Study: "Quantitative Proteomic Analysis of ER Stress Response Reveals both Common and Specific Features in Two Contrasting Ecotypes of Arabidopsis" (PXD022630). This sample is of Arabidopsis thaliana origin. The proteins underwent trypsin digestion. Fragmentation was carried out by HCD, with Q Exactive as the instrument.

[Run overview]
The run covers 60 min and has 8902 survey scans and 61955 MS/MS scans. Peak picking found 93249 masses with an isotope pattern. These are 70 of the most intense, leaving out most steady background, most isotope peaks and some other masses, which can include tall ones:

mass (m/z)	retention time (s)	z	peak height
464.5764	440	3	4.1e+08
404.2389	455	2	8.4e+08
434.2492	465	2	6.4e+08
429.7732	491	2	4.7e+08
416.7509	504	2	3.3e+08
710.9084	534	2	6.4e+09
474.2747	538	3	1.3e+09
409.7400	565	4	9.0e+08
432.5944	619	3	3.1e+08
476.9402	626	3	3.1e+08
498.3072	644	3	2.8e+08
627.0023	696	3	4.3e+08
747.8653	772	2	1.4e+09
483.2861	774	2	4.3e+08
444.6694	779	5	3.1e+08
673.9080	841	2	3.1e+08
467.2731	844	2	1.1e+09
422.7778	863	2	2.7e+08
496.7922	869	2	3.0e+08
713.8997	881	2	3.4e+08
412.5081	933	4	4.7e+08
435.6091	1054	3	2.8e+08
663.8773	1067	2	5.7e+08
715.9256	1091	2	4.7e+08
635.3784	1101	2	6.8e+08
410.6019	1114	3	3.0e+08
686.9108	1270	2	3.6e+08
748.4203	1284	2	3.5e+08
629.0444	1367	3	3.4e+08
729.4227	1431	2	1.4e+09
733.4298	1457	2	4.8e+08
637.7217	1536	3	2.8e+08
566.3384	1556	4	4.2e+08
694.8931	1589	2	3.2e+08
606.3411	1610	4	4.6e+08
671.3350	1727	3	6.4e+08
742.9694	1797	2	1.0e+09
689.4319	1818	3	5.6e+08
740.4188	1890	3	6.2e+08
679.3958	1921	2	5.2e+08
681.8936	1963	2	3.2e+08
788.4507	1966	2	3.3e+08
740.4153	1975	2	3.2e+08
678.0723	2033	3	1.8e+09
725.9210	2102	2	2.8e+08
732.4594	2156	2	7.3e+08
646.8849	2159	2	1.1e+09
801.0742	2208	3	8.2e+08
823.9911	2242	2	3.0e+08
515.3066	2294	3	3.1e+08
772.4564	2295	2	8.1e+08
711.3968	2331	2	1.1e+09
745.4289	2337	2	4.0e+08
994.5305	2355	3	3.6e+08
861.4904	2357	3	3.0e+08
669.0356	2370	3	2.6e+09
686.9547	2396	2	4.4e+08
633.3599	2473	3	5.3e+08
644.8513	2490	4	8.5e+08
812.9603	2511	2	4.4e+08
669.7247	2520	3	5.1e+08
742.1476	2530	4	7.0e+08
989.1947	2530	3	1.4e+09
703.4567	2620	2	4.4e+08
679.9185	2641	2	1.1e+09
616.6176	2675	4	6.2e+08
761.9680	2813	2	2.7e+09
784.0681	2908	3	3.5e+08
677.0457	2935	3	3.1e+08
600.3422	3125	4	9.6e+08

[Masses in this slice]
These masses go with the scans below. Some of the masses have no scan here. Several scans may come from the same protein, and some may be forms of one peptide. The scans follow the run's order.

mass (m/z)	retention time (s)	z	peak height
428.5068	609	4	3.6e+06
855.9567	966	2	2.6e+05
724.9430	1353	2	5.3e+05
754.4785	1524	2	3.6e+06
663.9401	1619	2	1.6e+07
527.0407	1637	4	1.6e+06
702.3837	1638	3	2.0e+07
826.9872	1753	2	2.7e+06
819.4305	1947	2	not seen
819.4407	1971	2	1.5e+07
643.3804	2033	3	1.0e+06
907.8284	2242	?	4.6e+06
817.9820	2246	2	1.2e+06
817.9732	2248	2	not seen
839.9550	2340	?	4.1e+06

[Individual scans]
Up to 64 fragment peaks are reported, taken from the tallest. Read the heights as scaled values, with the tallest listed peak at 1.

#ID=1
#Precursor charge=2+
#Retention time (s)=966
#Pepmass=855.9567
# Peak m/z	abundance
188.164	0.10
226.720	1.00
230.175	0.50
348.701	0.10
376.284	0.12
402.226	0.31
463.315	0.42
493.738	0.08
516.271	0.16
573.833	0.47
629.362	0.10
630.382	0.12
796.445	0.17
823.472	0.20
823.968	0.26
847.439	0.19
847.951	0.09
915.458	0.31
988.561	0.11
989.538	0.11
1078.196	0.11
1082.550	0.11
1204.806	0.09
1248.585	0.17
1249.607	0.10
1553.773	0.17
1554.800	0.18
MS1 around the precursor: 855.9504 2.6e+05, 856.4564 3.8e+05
Peak annotations: 376.284 (y1 +K(+229.16)) | 463.315 (y2 +S) | 796.445 (y5 +AFD) | 1082.550 (y8 +NGD) | 402.226 (b2 +(+229.16)-GD) | 516.271 (b3 +N) | 629.362 (b4 +I) | 915.458 (b7 +NGD) | 1248.585 (b10 +AFD) | 847.439 (parent-17(2+)) | 230.175 (tag ion) | 847.951 (parent-17(2+) iso1) | 1249.607 (b10 iso1)
Candidate: (+229.16)-GDNINGDAFDSK(+229.16)
Confidence: very high
Alternatives: none
From: Phospho-2-dehydro-3-deoxyheptonate aldolase (At1g22410, Q9SK84)

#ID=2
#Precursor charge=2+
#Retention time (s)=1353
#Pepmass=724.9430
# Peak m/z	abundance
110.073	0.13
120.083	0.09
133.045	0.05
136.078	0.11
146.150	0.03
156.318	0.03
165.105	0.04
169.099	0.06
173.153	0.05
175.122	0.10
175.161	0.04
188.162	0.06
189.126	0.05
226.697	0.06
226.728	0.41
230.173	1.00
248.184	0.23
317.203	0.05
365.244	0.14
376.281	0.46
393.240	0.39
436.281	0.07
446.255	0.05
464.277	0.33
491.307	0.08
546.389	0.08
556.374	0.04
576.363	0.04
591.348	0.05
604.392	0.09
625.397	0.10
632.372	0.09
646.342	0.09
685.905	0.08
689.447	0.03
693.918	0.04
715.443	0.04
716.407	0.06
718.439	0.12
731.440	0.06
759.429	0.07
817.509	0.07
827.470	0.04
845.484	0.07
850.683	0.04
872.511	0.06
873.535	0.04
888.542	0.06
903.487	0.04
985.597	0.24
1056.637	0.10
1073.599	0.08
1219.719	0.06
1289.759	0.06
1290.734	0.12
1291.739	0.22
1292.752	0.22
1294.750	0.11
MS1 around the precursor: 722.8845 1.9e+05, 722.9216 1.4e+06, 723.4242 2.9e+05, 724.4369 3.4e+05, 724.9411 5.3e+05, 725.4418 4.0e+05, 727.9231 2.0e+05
Peak annotations: 376.281 (y1 +K(+229.16)) | 491.307 (y2 +D) | 604.392 (y3 +I) | 718.439 (y4 +N) | 817.509 (y5 +V) | 888.542 (y6 +A) | 985.597 (y7 +P) | 1056.637 (y8 +A) | 393.240 (b1 +(+229.16)-Y) | 464.277 (b2 +A) | 632.372 (b4 +PA) | 731.440 (b5 +V) | 845.484 (b6 +N) | 1073.599 (b8 +ID) | 827.470 (b6-18) | 365.244 (a1) | 436.281 (a2) | 136.078 (imm(Y)) | 230.173 (tag ion)
Candidate: (+229.16)-YAPAVNIDK(+229.16)
Confidence: very high
Alternatives: none
From: TPR3 (At1g04190, A0A178WLS7)
Further peaks fit a co-eluting peptide: (+229.16)-SEAELLAEK(+229.16), 2+, precursor 724.43. Ions: 446.255 (b2) | 576.363 (y3) | 646.342 (b4) | 689.447 (y4) | 759.429 (b5) | 872.511 (b6)

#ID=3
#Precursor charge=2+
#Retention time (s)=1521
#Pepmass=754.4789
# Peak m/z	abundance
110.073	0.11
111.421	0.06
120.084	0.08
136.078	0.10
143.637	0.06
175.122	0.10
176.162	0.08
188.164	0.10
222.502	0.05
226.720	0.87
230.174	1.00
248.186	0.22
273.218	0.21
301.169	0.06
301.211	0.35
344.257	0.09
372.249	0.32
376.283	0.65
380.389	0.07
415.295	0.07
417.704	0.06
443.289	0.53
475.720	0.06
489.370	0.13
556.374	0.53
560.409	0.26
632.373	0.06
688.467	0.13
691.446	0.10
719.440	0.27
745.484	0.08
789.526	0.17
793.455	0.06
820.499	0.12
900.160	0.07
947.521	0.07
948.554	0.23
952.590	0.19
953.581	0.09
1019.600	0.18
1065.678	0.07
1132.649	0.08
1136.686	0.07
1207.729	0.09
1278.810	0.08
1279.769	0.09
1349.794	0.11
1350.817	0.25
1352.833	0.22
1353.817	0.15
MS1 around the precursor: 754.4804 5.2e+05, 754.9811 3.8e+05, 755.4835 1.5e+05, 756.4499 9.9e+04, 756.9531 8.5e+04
Peak annotations: 376.283 (y1 +K(+229.16)) | 489.370 (y2 +I) | 560.409 (y3 +A) | 688.467 (y4 +Q) | 789.526 (y5 +T) | 952.590 (y6 +Y) | 1065.678 (y7 +L) | 1136.686 (y8 +A) | 1207.729 (y9 +A) | 301.211 (b1 +(+229.16)-A) | 372.249 (b2 +A) | 443.289 (b3 +A) | 556.374 (b4 +L) | 719.440 (b5 +Y) | 820.499 (b6 +T) | 948.554 (b7 +Q) | 1019.600 (b8 +A) | 1132.649 (b9 +I) | 273.218 (a1) | 344.257 (a2) | 415.295 (a3) | 691.446 (a5) | 745.484 (parent-18(2+)) | 136.078 (imm(Y)) | 230.174 (tag ion) | 953.581 (y6 iso1)
Candidate: (+229.16)-AAALYTQAIK(+229.16)
Confidence: very high
Alternatives: none
From: TPR3 (At1g04190, A0A178WLS7)

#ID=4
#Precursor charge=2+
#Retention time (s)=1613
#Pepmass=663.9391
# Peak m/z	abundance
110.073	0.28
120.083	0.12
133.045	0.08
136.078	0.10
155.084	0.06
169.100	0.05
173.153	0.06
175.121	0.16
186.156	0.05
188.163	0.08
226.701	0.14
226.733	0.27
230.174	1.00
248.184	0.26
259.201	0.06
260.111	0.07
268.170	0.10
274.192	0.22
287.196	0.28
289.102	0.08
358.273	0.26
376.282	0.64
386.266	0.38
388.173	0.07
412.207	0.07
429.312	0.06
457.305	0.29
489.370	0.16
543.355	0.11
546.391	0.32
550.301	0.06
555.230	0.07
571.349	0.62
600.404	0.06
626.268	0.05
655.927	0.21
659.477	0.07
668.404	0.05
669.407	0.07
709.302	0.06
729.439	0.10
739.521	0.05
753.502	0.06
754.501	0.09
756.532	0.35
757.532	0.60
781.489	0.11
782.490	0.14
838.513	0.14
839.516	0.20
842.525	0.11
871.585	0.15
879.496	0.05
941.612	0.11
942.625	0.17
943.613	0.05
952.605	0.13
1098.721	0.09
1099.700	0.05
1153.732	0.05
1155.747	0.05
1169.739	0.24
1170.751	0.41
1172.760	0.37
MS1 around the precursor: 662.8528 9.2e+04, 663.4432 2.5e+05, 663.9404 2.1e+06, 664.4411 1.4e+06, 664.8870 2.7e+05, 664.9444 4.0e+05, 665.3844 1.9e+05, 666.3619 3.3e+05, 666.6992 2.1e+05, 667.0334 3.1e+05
Peak annotations: 376.282 (y1 +K(+229.16)) | 489.370 (y2 +I) | 546.391 (y3 +G) | 659.477 (y4 +L) | 756.532 (y5 +P) | 941.612 (y7 +AN) | 287.196 (b1 +(+229.16)-G) | 386.266 (b2 +V) | 457.305 (b3 +A) | 571.349 (b4 +N) | 668.404 (b5 +P) | 781.489 (b6 +L) | 838.513 (b7 +G) | 259.201 (a1) | 358.273 (a2) | 429.312 (a3) | 543.355 (a4) | 753.502 (a6) | 268.170 (int. PLG) | 230.174 (tag ion)
Candidate: (+229.16)-GVANPLGIK(+229.16)
Confidence: very high
Alternatives: none
From: Phospho-2-dehydro-3-deoxyheptonate aldolase (At1g22410, Q9SK84)

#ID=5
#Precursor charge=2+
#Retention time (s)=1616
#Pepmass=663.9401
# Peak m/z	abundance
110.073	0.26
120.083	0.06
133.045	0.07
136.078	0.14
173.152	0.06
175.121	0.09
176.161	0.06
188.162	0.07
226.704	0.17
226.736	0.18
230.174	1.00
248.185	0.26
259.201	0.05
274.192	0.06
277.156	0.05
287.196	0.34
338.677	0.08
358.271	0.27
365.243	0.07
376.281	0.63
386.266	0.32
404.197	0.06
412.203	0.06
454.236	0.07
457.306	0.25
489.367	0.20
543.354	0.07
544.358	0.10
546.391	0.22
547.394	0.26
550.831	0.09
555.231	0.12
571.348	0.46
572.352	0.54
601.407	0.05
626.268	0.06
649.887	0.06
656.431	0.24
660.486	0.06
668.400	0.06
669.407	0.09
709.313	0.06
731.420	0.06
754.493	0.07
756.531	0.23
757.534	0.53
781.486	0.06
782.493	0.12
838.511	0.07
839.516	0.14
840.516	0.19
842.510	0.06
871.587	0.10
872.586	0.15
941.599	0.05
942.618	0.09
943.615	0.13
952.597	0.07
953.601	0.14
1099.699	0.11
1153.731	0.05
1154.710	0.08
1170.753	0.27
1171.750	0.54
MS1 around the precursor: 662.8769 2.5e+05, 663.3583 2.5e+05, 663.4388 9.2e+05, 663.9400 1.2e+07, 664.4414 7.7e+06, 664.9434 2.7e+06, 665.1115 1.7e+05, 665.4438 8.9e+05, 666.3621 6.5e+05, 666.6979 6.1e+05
Same precursor as scan 4 and at about the same time. Recurring here: that scan's b4, b5, b6, b7, y1, y2, y3 and y5.
Peak annotations: 376.281 (y1 +K(+229.16)) | 489.367 (y2 +I) | 546.391 (y3 +G) | 756.531 (y5 +PL) | 287.196 (b1 +(+229.16)-G) | 386.266 (b2 +V) | 457.306 (b3 +A) | 571.348 (b4 +N) | 668.400 (b5 +P) | 781.486 (b6 +L) | 838.511 (b7 +G) | 259.201 (a1) | 358.271 (a2) | 543.354 (a4) | 230.174 (tag ion)
Candidate: (+229.16)-GVANPLGIK(+229.16)
Confidence: very high
Alternatives: none
From: Phospho-2-dehydro-3-deoxyheptonate aldolase (At1g22410, Q9SK84)

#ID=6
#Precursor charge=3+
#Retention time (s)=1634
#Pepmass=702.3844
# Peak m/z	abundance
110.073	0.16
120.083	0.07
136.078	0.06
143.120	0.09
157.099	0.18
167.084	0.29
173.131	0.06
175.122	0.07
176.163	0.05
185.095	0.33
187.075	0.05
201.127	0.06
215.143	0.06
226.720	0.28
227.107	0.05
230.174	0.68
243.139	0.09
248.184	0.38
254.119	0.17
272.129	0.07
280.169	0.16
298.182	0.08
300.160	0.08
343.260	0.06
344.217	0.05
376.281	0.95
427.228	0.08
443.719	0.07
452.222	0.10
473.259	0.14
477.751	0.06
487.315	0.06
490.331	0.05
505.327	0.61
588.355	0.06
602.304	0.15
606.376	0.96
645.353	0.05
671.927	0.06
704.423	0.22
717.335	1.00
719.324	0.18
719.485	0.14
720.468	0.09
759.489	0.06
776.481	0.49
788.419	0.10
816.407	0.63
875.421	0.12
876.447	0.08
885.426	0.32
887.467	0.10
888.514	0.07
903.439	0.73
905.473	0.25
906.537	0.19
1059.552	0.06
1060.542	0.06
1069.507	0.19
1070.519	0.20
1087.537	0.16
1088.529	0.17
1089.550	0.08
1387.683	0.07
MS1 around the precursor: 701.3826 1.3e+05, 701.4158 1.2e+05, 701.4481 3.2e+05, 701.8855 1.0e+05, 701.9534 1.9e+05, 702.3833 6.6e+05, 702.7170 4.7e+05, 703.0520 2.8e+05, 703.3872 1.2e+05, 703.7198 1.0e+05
Peak annotations: 376.281 (y1 +K(+229.16)) | 505.327 (y2 +E) | 606.376 (y3 +T) | 776.481 (y5 +GL) | 344.217 (b1 +(+229.16)-N) | 473.259 (b2 +E) | 602.304 (b3 +E) | 717.335 (b4 +D) | 816.407 (b5 +V) | 903.439 (b6 +S) | 1087.537 (b8 +PS) | 487.315 (y2-18) | 588.355 (y3-18) | 888.514 (y6-17) | 885.426 (b6-18) | 1069.507 (b8-18) | 1070.519 (b8-17) | 788.419 (a5) | 157.099 (int. SP-28) | 167.084 (int. SP-18) | 173.131 (int. SL-28) | 185.095 (int. SP) | 187.075 (int. EG) | 201.127 (int. SL) | 215.143 (int. LT) | 243.139 (int. LE) | 254.119 (int. SPS-18) | 272.129 (int. SPS) | 280.169 (int. PSL-18) | 298.182 (int. PSL) | 300.160 (int. LEG) | 427.228 (int. PSLE) | 230.174 (tag ion) | 1088.529 (b8 iso1) | 1089.550 (b8 iso2)
Candidate: (+229.16)-NEEDVSPSLEGLTEK(+229.16)
Confidence: very high
Alternatives: none
From: Probable steroid-binding protein 3 (MP3, Q9SK39)

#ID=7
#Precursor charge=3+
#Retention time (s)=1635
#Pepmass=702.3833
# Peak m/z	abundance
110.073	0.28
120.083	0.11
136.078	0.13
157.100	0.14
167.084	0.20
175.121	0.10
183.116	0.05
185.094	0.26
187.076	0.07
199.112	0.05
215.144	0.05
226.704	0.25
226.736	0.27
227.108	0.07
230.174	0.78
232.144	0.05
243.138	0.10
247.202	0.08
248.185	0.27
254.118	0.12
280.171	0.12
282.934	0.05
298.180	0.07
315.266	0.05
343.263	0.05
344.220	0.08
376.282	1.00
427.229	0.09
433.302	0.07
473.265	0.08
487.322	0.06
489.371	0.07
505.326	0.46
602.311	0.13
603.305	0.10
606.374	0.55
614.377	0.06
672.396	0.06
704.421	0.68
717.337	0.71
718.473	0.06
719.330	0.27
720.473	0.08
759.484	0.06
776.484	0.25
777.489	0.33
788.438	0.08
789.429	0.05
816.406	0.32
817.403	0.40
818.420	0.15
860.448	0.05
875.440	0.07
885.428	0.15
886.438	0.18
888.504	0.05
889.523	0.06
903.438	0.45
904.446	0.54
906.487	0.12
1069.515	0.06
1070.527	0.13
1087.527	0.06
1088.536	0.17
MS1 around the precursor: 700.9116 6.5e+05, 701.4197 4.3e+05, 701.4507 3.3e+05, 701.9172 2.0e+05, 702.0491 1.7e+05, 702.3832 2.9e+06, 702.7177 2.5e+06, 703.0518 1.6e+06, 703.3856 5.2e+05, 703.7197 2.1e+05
Same precursor as scan 6 and at about the same time. Recurring here: that scan's b4, b5, b6, b8, y1, y2, y3 and y5.
Peak annotations: 376.282 (y1 +K(+229.16)) | 505.326 (y2 +E) | 606.374 (y3 +T) | 776.484 (y5 +GL) | 344.220 (b1 +(+229.16)-N) | 473.265 (b2 +E) | 602.311 (b3 +E) | 717.337 (b4 +D) | 816.406 (b5 +V) | 903.438 (b6 +S) | 1087.527 (b8 +PS) | 487.322 (y2-18) | 888.504 (y6-17) | 885.428 (b6-18) | 1069.515 (b8-18) | 875.440 (a6) | 280.171 (int. PSL-18) | 298.180 (int. PSL) | 427.229 (int. PSLE) | 230.174 (tag ion) | 603.305 (b3 iso1) | 889.523 (y6-17 iso1)
Candidate: (+229.16)-NEEDVSPSLEGLTEK(+229.16)
Confidence: very high
Alternatives: none
From: Probable steroid-binding protein 3 (MP3, Q9SK39)

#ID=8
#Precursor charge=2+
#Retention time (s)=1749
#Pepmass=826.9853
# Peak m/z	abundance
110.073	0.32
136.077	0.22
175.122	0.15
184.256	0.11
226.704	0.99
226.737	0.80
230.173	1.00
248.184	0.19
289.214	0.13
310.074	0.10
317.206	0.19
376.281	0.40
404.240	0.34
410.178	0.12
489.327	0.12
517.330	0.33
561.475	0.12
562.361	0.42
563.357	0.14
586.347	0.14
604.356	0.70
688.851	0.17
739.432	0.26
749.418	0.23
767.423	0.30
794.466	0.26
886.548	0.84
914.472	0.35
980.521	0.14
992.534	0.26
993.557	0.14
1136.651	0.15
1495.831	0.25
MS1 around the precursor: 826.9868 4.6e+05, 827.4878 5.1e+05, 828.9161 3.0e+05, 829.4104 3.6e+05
Peak annotations: 376.281 (y1 +K(+229.16)) | 562.361 (y2 +W) | 886.548 (y5 +PQV) | 1136.651 (y7 +SY) | 317.206 (b1 +(+229.16)-S) | 404.240 (b2 +S) | 517.330 (b3 +I) | 604.356 (b4 +S) | 767.423 (b5 +Y) | 992.534 (b7 +PQ) | 586.347 (b4-18) | 749.418 (b5-18) | 289.214 (a1) | 489.327 (a3) | 739.432 (a5) | 136.077 (imm(Y)) | 230.173 (tag ion) | 563.357 (y2 iso1)
Candidate: (+229.16)-SSISYPQVWK(+229.16)
Confidence: very high
Alternatives: none
From: TPR3 (At1g04190, A0A178WLS7)

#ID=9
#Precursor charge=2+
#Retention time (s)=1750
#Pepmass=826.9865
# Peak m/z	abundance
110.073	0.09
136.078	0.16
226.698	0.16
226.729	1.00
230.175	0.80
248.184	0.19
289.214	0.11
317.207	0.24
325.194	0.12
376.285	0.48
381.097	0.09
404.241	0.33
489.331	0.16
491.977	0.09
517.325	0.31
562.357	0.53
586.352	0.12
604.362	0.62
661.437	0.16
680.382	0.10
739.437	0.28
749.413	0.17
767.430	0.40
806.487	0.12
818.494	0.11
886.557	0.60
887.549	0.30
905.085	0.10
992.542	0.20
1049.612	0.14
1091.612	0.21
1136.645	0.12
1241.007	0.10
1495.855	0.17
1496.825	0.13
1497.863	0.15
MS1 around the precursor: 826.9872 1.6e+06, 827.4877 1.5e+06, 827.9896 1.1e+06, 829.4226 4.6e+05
Same precursor as scan 8 and at about the same time. Shared peaks include that scan's b3, b4, b5, b7, y1, y2, y5 and y7.
Peak annotations: 376.285 (y1 +K(+229.16)) | 562.357 (y2 +W) | 661.437 (y3 +V) | 886.557 (y5 +PQ) | 1049.612 (y6 +Y) | 1136.645 (y7 +S) | 317.207 (b1 +(+229.16)-S) | 404.241 (b2 +S) | 517.325 (b3 +I) | 604.362 (b4 +S) | 767.430 (b5 +Y) | 992.542 (b7 +PQ) | 1091.612 (b8 +V) | 586.352 (b4-18) | 749.413 (b5-18) | 289.214 (a1) | 489.331 (a3) | 739.437 (a5) | 325.194 (int. PQV) | 136.078 (imm(Y)) | 230.175 (tag ion) | 887.549 (y5 iso1)
Candidate: (+229.16)-SSISYPQVWK(+229.16)
Confidence: very high
Alternatives: none
From: TPR3 (At1g04190, A0A178WLS7)

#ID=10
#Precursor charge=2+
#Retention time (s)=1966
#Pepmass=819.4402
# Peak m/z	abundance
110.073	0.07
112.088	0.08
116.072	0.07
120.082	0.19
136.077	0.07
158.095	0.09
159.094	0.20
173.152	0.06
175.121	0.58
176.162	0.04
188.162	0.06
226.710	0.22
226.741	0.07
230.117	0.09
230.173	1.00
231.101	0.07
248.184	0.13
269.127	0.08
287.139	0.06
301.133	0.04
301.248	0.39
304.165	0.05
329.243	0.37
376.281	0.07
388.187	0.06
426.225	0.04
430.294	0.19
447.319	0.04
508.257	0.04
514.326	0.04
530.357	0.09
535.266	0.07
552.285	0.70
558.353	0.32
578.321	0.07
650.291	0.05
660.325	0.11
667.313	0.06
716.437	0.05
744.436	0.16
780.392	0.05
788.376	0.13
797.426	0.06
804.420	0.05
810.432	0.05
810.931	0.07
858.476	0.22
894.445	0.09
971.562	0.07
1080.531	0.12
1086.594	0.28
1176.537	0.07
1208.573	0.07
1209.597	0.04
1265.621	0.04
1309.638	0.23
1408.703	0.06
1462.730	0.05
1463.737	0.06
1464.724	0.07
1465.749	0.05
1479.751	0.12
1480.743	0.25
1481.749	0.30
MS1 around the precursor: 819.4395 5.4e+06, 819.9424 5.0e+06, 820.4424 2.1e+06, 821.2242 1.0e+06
Peak annotations: 175.121 (y1 +R) | 304.165 (y2 +E) | 552.285 (y4 +FT) | 667.313 (y5 +D) | 780.392 (y6 +L) | 894.445 (y7 +N) | 1080.531 (y8 +W) | 1208.573 (y9 +Q) | 1309.638 (y10 +T) | 329.243 (b1 +(+229.16)-V) | 430.294 (b2 +T) | 558.353 (b3 +Q) | 744.436 (b4 +W) | 858.476 (b5 +N) | 971.562 (b6 +L) | 1086.594 (b7 +D) | 1463.737 (b10 +FTE) | 158.095 (y1-17) | 287.139 (y2-17) | 388.187 (y3-17) | 535.266 (y4-17) | 650.291 (y5-17) | 301.248 (a1) | 530.357 (a3) | 716.437 (a4) | 810.432 (parent-18(2+)) | 810.931 (parent-17(2+)) | 230.117 (int. TQ) | 231.101 (int. TE) | 301.133 (int. WN) | 112.088 (imm(R-17)) | 120.082 (imm(F)) | 159.094 (imm(W)) | 230.173 (tag ion) | 1464.724 (b10 iso1) | 1465.749 (b10 iso2)
Candidate: (+229.16)-VTQWNLDFTER
Confidence: very high
Alternatives: none
From: Phospho-2-dehydro-3-deoxyheptonate aldolase (At1g22410, Q9SK84)

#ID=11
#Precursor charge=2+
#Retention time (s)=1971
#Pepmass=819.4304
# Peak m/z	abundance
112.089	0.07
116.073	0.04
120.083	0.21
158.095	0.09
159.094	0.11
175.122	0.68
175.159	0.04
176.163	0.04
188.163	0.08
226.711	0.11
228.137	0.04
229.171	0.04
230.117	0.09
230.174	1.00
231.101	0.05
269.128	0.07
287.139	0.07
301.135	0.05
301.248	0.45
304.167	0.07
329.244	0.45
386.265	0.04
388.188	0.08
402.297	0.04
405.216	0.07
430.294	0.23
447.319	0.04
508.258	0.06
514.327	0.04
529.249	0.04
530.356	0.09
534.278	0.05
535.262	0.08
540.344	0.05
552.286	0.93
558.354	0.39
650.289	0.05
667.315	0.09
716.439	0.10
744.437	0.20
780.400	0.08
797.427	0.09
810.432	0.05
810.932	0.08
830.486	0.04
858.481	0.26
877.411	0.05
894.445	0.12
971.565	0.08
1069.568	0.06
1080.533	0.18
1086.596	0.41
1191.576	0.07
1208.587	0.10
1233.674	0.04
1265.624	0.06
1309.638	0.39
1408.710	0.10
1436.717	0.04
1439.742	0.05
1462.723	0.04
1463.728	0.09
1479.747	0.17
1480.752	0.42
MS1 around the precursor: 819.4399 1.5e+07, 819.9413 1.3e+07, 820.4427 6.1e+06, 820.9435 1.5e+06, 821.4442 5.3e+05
The same precursor as scan 10 and at about the same time. The peaks in common include that scan's y2, y4, y5, y6, y7, y8, y9 and y10.
Peak annotations: 175.122 (y1 +R) | 304.167 (y2 +E) | 405.216 (y3 +T) | 552.286 (y4 +F) | 667.315 (y5 +D) | 780.400 (y6 +L) | 894.445 (y7 +N) | 1080.533 (y8 +W) | 1208.587 (y9 +Q) | 1309.638 (y10 +T) | 329.244 (b1 +(+229.16)-V) | 430.294 (b2 +T) | 558.354 (b3 +Q) | 744.437 (b4 +W) | 858.481 (b5 +N) | 971.565 (b6 +L) | 1086.596 (b7 +D) | 1233.674 (b8 +F) | 158.095 (y1-17) | 287.139 (y2-17) | 388.188 (y3-17) | 534.278 (y4-18) | 535.262 (y4-17) | 650.289 (y5-17) | 540.344 (b3-18) | 1069.568 (b7-17) | 301.248 (a1) | 402.297 (a2) | 530.356 (a3) | 716.439 (a4) | 830.486 (a5) | 810.432 (parent-18(2+)) | 810.932 (parent-17(2+)) | 228.137 (int. NL) | 230.117 (int. TQ) | 231.101 (int. TE) | 301.135 (int. WN) | 529.249 (int. WNLD) | 112.089 (imm(R-17)) | 120.083 (imm(F)) | 159.094 (imm(W)) | 230.174 (tag ion)
Candidate: (+229.16)-VTQWNLDFTER
Confidence: high
Alternatives: none
From: Phospho-2-dehydro-3-deoxyheptonate aldolase (At1g22410, Q9SK84)

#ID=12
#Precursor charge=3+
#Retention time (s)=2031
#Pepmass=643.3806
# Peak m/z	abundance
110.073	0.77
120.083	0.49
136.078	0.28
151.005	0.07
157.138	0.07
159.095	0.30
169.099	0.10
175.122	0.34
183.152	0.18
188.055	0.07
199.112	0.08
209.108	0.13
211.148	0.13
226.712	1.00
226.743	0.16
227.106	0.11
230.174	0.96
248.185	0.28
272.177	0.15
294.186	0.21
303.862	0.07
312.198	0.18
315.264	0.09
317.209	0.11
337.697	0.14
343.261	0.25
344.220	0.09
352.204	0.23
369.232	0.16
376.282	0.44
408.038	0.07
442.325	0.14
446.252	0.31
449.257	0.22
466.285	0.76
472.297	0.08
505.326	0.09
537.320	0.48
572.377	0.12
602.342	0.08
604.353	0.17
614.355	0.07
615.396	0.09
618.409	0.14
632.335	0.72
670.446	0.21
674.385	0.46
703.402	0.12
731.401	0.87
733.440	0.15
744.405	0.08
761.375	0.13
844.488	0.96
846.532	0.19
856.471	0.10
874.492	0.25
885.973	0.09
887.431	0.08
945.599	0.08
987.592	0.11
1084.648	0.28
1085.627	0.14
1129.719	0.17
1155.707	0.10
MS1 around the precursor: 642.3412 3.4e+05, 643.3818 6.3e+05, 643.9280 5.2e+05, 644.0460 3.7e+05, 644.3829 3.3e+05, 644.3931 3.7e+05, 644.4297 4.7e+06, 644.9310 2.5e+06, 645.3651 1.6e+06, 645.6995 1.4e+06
Peak annotations: 175.122 (y1 +R) | 272.177 (y2 +P) | 369.232 (y3 +P) | 466.285 (y4 +P) | 537.320 (y5 +A) | 674.385 (y6 +H) | 337.697 (y6(2+)) | 874.492 (y8 +TV) | 987.592 (y9 +I) | 1084.648 (y10 +P) | 317.209 (b1 +(+229.16)-S) | 446.252 (b2 +E) | 632.335 (b3 +W) | 731.401 (b4 +V) | 844.488 (b5 +L) | 352.204 (y3-17) | 449.257 (y4-17) | 733.440 (y13-17(2+)) | 703.402 (a4) | 169.099 (int. AP) | 183.152 (int. LP-28) | 209.108 (int. HA) | 211.148 (int. LP) | 294.186 (int. PIT-18) | 312.198 (int. PIT) | 110.073 (imm(H)) | 159.095 (imm(W)) | 230.174 (tag ion)
Candidate: (+229.16)-SEWVLPITVHAPPPR
Confidence: very high
Alternatives: none
From: leucine--tRNA ligase (AT9943_LOCUS3502, A0A7G2E046)

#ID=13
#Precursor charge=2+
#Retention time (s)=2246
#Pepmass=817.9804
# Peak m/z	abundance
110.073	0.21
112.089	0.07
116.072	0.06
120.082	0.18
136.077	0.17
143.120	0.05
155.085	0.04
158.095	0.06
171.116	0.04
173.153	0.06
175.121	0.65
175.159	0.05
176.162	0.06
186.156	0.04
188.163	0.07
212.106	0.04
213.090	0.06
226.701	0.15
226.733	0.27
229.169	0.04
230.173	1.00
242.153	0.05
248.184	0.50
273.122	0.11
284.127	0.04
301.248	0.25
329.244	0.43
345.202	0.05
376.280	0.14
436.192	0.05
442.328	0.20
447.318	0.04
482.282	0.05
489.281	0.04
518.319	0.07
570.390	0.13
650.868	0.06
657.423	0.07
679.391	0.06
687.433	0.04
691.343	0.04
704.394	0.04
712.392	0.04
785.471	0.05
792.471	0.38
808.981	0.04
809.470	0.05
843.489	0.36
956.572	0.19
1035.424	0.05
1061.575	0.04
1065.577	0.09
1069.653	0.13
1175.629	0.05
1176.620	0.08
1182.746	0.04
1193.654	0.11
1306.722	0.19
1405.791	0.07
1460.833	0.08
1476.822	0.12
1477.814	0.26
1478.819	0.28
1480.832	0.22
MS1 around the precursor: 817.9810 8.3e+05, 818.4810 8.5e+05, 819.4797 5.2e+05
Peak annotations: 175.121 (y1 +R) | 679.391 (y5) | 792.471 (y6 +L) | 1065.577 (y9 +SAD) | 1306.722 (y11 +IQ) | 329.244 (b1 +(+229.16)-V) | 442.328 (b2 +I) | 570.390 (b3 +Q) | 657.423 (b4 +S) | 843.489 (b6 +AD) | 956.572 (b7 +L) | 1069.653 (b8 +L) | 1182.746 (b9 +L) | 1460.833 (b11 +YD) | 158.095 (y1-17) | 273.122 (y2-17) | 436.192 (y3-17) | 1175.629 (y10-18) | 1176.620 (y10-17) | 301.248 (a1) | 808.981 (parent-18(2+)) | 809.470 (parent-17(2+)) | 242.153 (int. IQ) | 112.089 (imm(R-17)) | 136.077 (imm(Y)) | 230.173 (tag ion)
Candidate: (+229.16)-VIQSADLLLYDR
Confidence: very high
Alternatives: none
From: S-adenosyl-L-methionine-dependent uroporphyrinogen III methyltransferase, chloroplastic (UPM1, Q42606)

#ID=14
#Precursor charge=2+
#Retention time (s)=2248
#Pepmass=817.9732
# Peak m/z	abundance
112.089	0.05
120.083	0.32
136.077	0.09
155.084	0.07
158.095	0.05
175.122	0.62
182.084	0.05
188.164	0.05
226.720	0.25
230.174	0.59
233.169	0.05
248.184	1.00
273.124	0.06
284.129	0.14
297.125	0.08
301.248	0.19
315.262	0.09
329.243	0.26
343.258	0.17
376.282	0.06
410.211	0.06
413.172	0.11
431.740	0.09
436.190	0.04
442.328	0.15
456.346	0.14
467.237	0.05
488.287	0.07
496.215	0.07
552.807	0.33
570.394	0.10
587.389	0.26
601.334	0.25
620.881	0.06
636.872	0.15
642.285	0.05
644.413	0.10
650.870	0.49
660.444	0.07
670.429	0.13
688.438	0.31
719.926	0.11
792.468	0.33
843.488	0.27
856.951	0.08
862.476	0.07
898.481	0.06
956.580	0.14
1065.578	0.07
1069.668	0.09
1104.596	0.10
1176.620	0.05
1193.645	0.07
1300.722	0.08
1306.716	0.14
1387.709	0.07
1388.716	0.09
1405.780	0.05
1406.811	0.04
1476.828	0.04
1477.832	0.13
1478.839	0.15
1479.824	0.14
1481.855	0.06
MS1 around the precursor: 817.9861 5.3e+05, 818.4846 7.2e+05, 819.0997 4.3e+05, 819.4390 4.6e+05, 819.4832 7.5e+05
The same precursor as scan 13 and at about the same time. Recurring here: scan 13's b3, b6, b7, b8, y1, y6, y9 and y11.
Peak annotations: 175.122 (y1 +R) | 792.468 (y6) | 1065.578 (y9 +SAD) | 1193.645 (y10 +Q) | 1306.716 (y11 +I) | 329.243 (b1 +(+229.16)-V) | 442.328 (b2 +I) | 570.394 (b3 +Q) | 843.488 (b6 +SAD) | 956.580 (b7 +L) | 1069.668 (b8 +L) | 158.095 (y1-17) | 273.124 (y2-17) | 436.190 (y3-17) | 1176.620 (y10-17) | 301.248 (a1) | 112.089 (imm(R-17)) | 136.077 (imm(Y)) | 230.174 (tag ion)
Candidate: (+229.16)-VIQSADLLLYDR
Confidence: very high
Alternatives: none
From: S-adenosyl-L-methionine-dependent uroporphyrinogen III methyltransferase, chloroplastic (UPM1, Q42606)

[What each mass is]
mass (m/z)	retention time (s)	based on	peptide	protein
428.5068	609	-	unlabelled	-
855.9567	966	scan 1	(+229.16)-GDNINGDAFDSK(+229.16)	Phospho-2-dehydro-3-deoxyheptonate aldolase (Q9SK84)
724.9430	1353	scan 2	(+229.16)-YAPAVNIDK(+229.16)	TPR3 (A0A178WLS7)
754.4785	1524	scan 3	(+229.16)-AAALYTQAIK(+229.16)	TPR3 (A0A178WLS7)
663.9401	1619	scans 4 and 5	(+229.16)-GVANPLGIK(+229.16)	Phospho-2-dehydro-3-deoxyheptonate aldolase (Q9SK84)
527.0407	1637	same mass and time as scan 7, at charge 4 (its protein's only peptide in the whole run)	(+229.16)-NEEDVSPSLEGLTEK(+229.16)	MP3 (rests on one peptide)
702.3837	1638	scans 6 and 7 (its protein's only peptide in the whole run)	(+229.16)-NEEDVSPSLEGLTEK(+229.16)	MP3 (rests on one peptide)
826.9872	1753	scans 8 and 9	(+229.16)-SSISYPQVWK(+229.16)	TPR3 (A0A178WLS7)
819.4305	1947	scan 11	(+229.16)-VTQWNLDFTER	Phospho-2-dehydro-3-deoxyheptonate aldolase (Q9SK84)
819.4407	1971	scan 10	(+229.16)-VTQWNLDFTER	Phospho-2-dehydro-3-deoxyheptonate aldolase (Q9SK84)
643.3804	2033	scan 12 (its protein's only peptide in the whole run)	(+229.16)-SEWVLPITVHAPPPR	leucine--tRNA ligase (A0A7G2E046) (rests on one peptide)
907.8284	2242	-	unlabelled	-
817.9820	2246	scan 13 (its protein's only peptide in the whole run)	(+229.16)-VIQSADLLLYDR	UPM1 (rests on one peptide)
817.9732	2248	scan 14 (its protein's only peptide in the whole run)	(+229.16)-VIQSADLLLYDR	UPM1 (rests on one peptide)
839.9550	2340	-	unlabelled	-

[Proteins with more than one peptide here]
- Scans 1, 4, 5, 10 and 11: 3 peptides of Phospho-2-dehydro-3-deoxyheptonate aldolase (At1g22410, Q9SK84). These scans cover residues 204-215, 252-262 and 352-360 of its 527 residues.
- Scans 2, 3, 8 and 9: 3 peptides of TPR3 (At1g04190, A0A178WLS7). These scans cover residues 34-43, 211-219 and 253-262 of its 328 residues.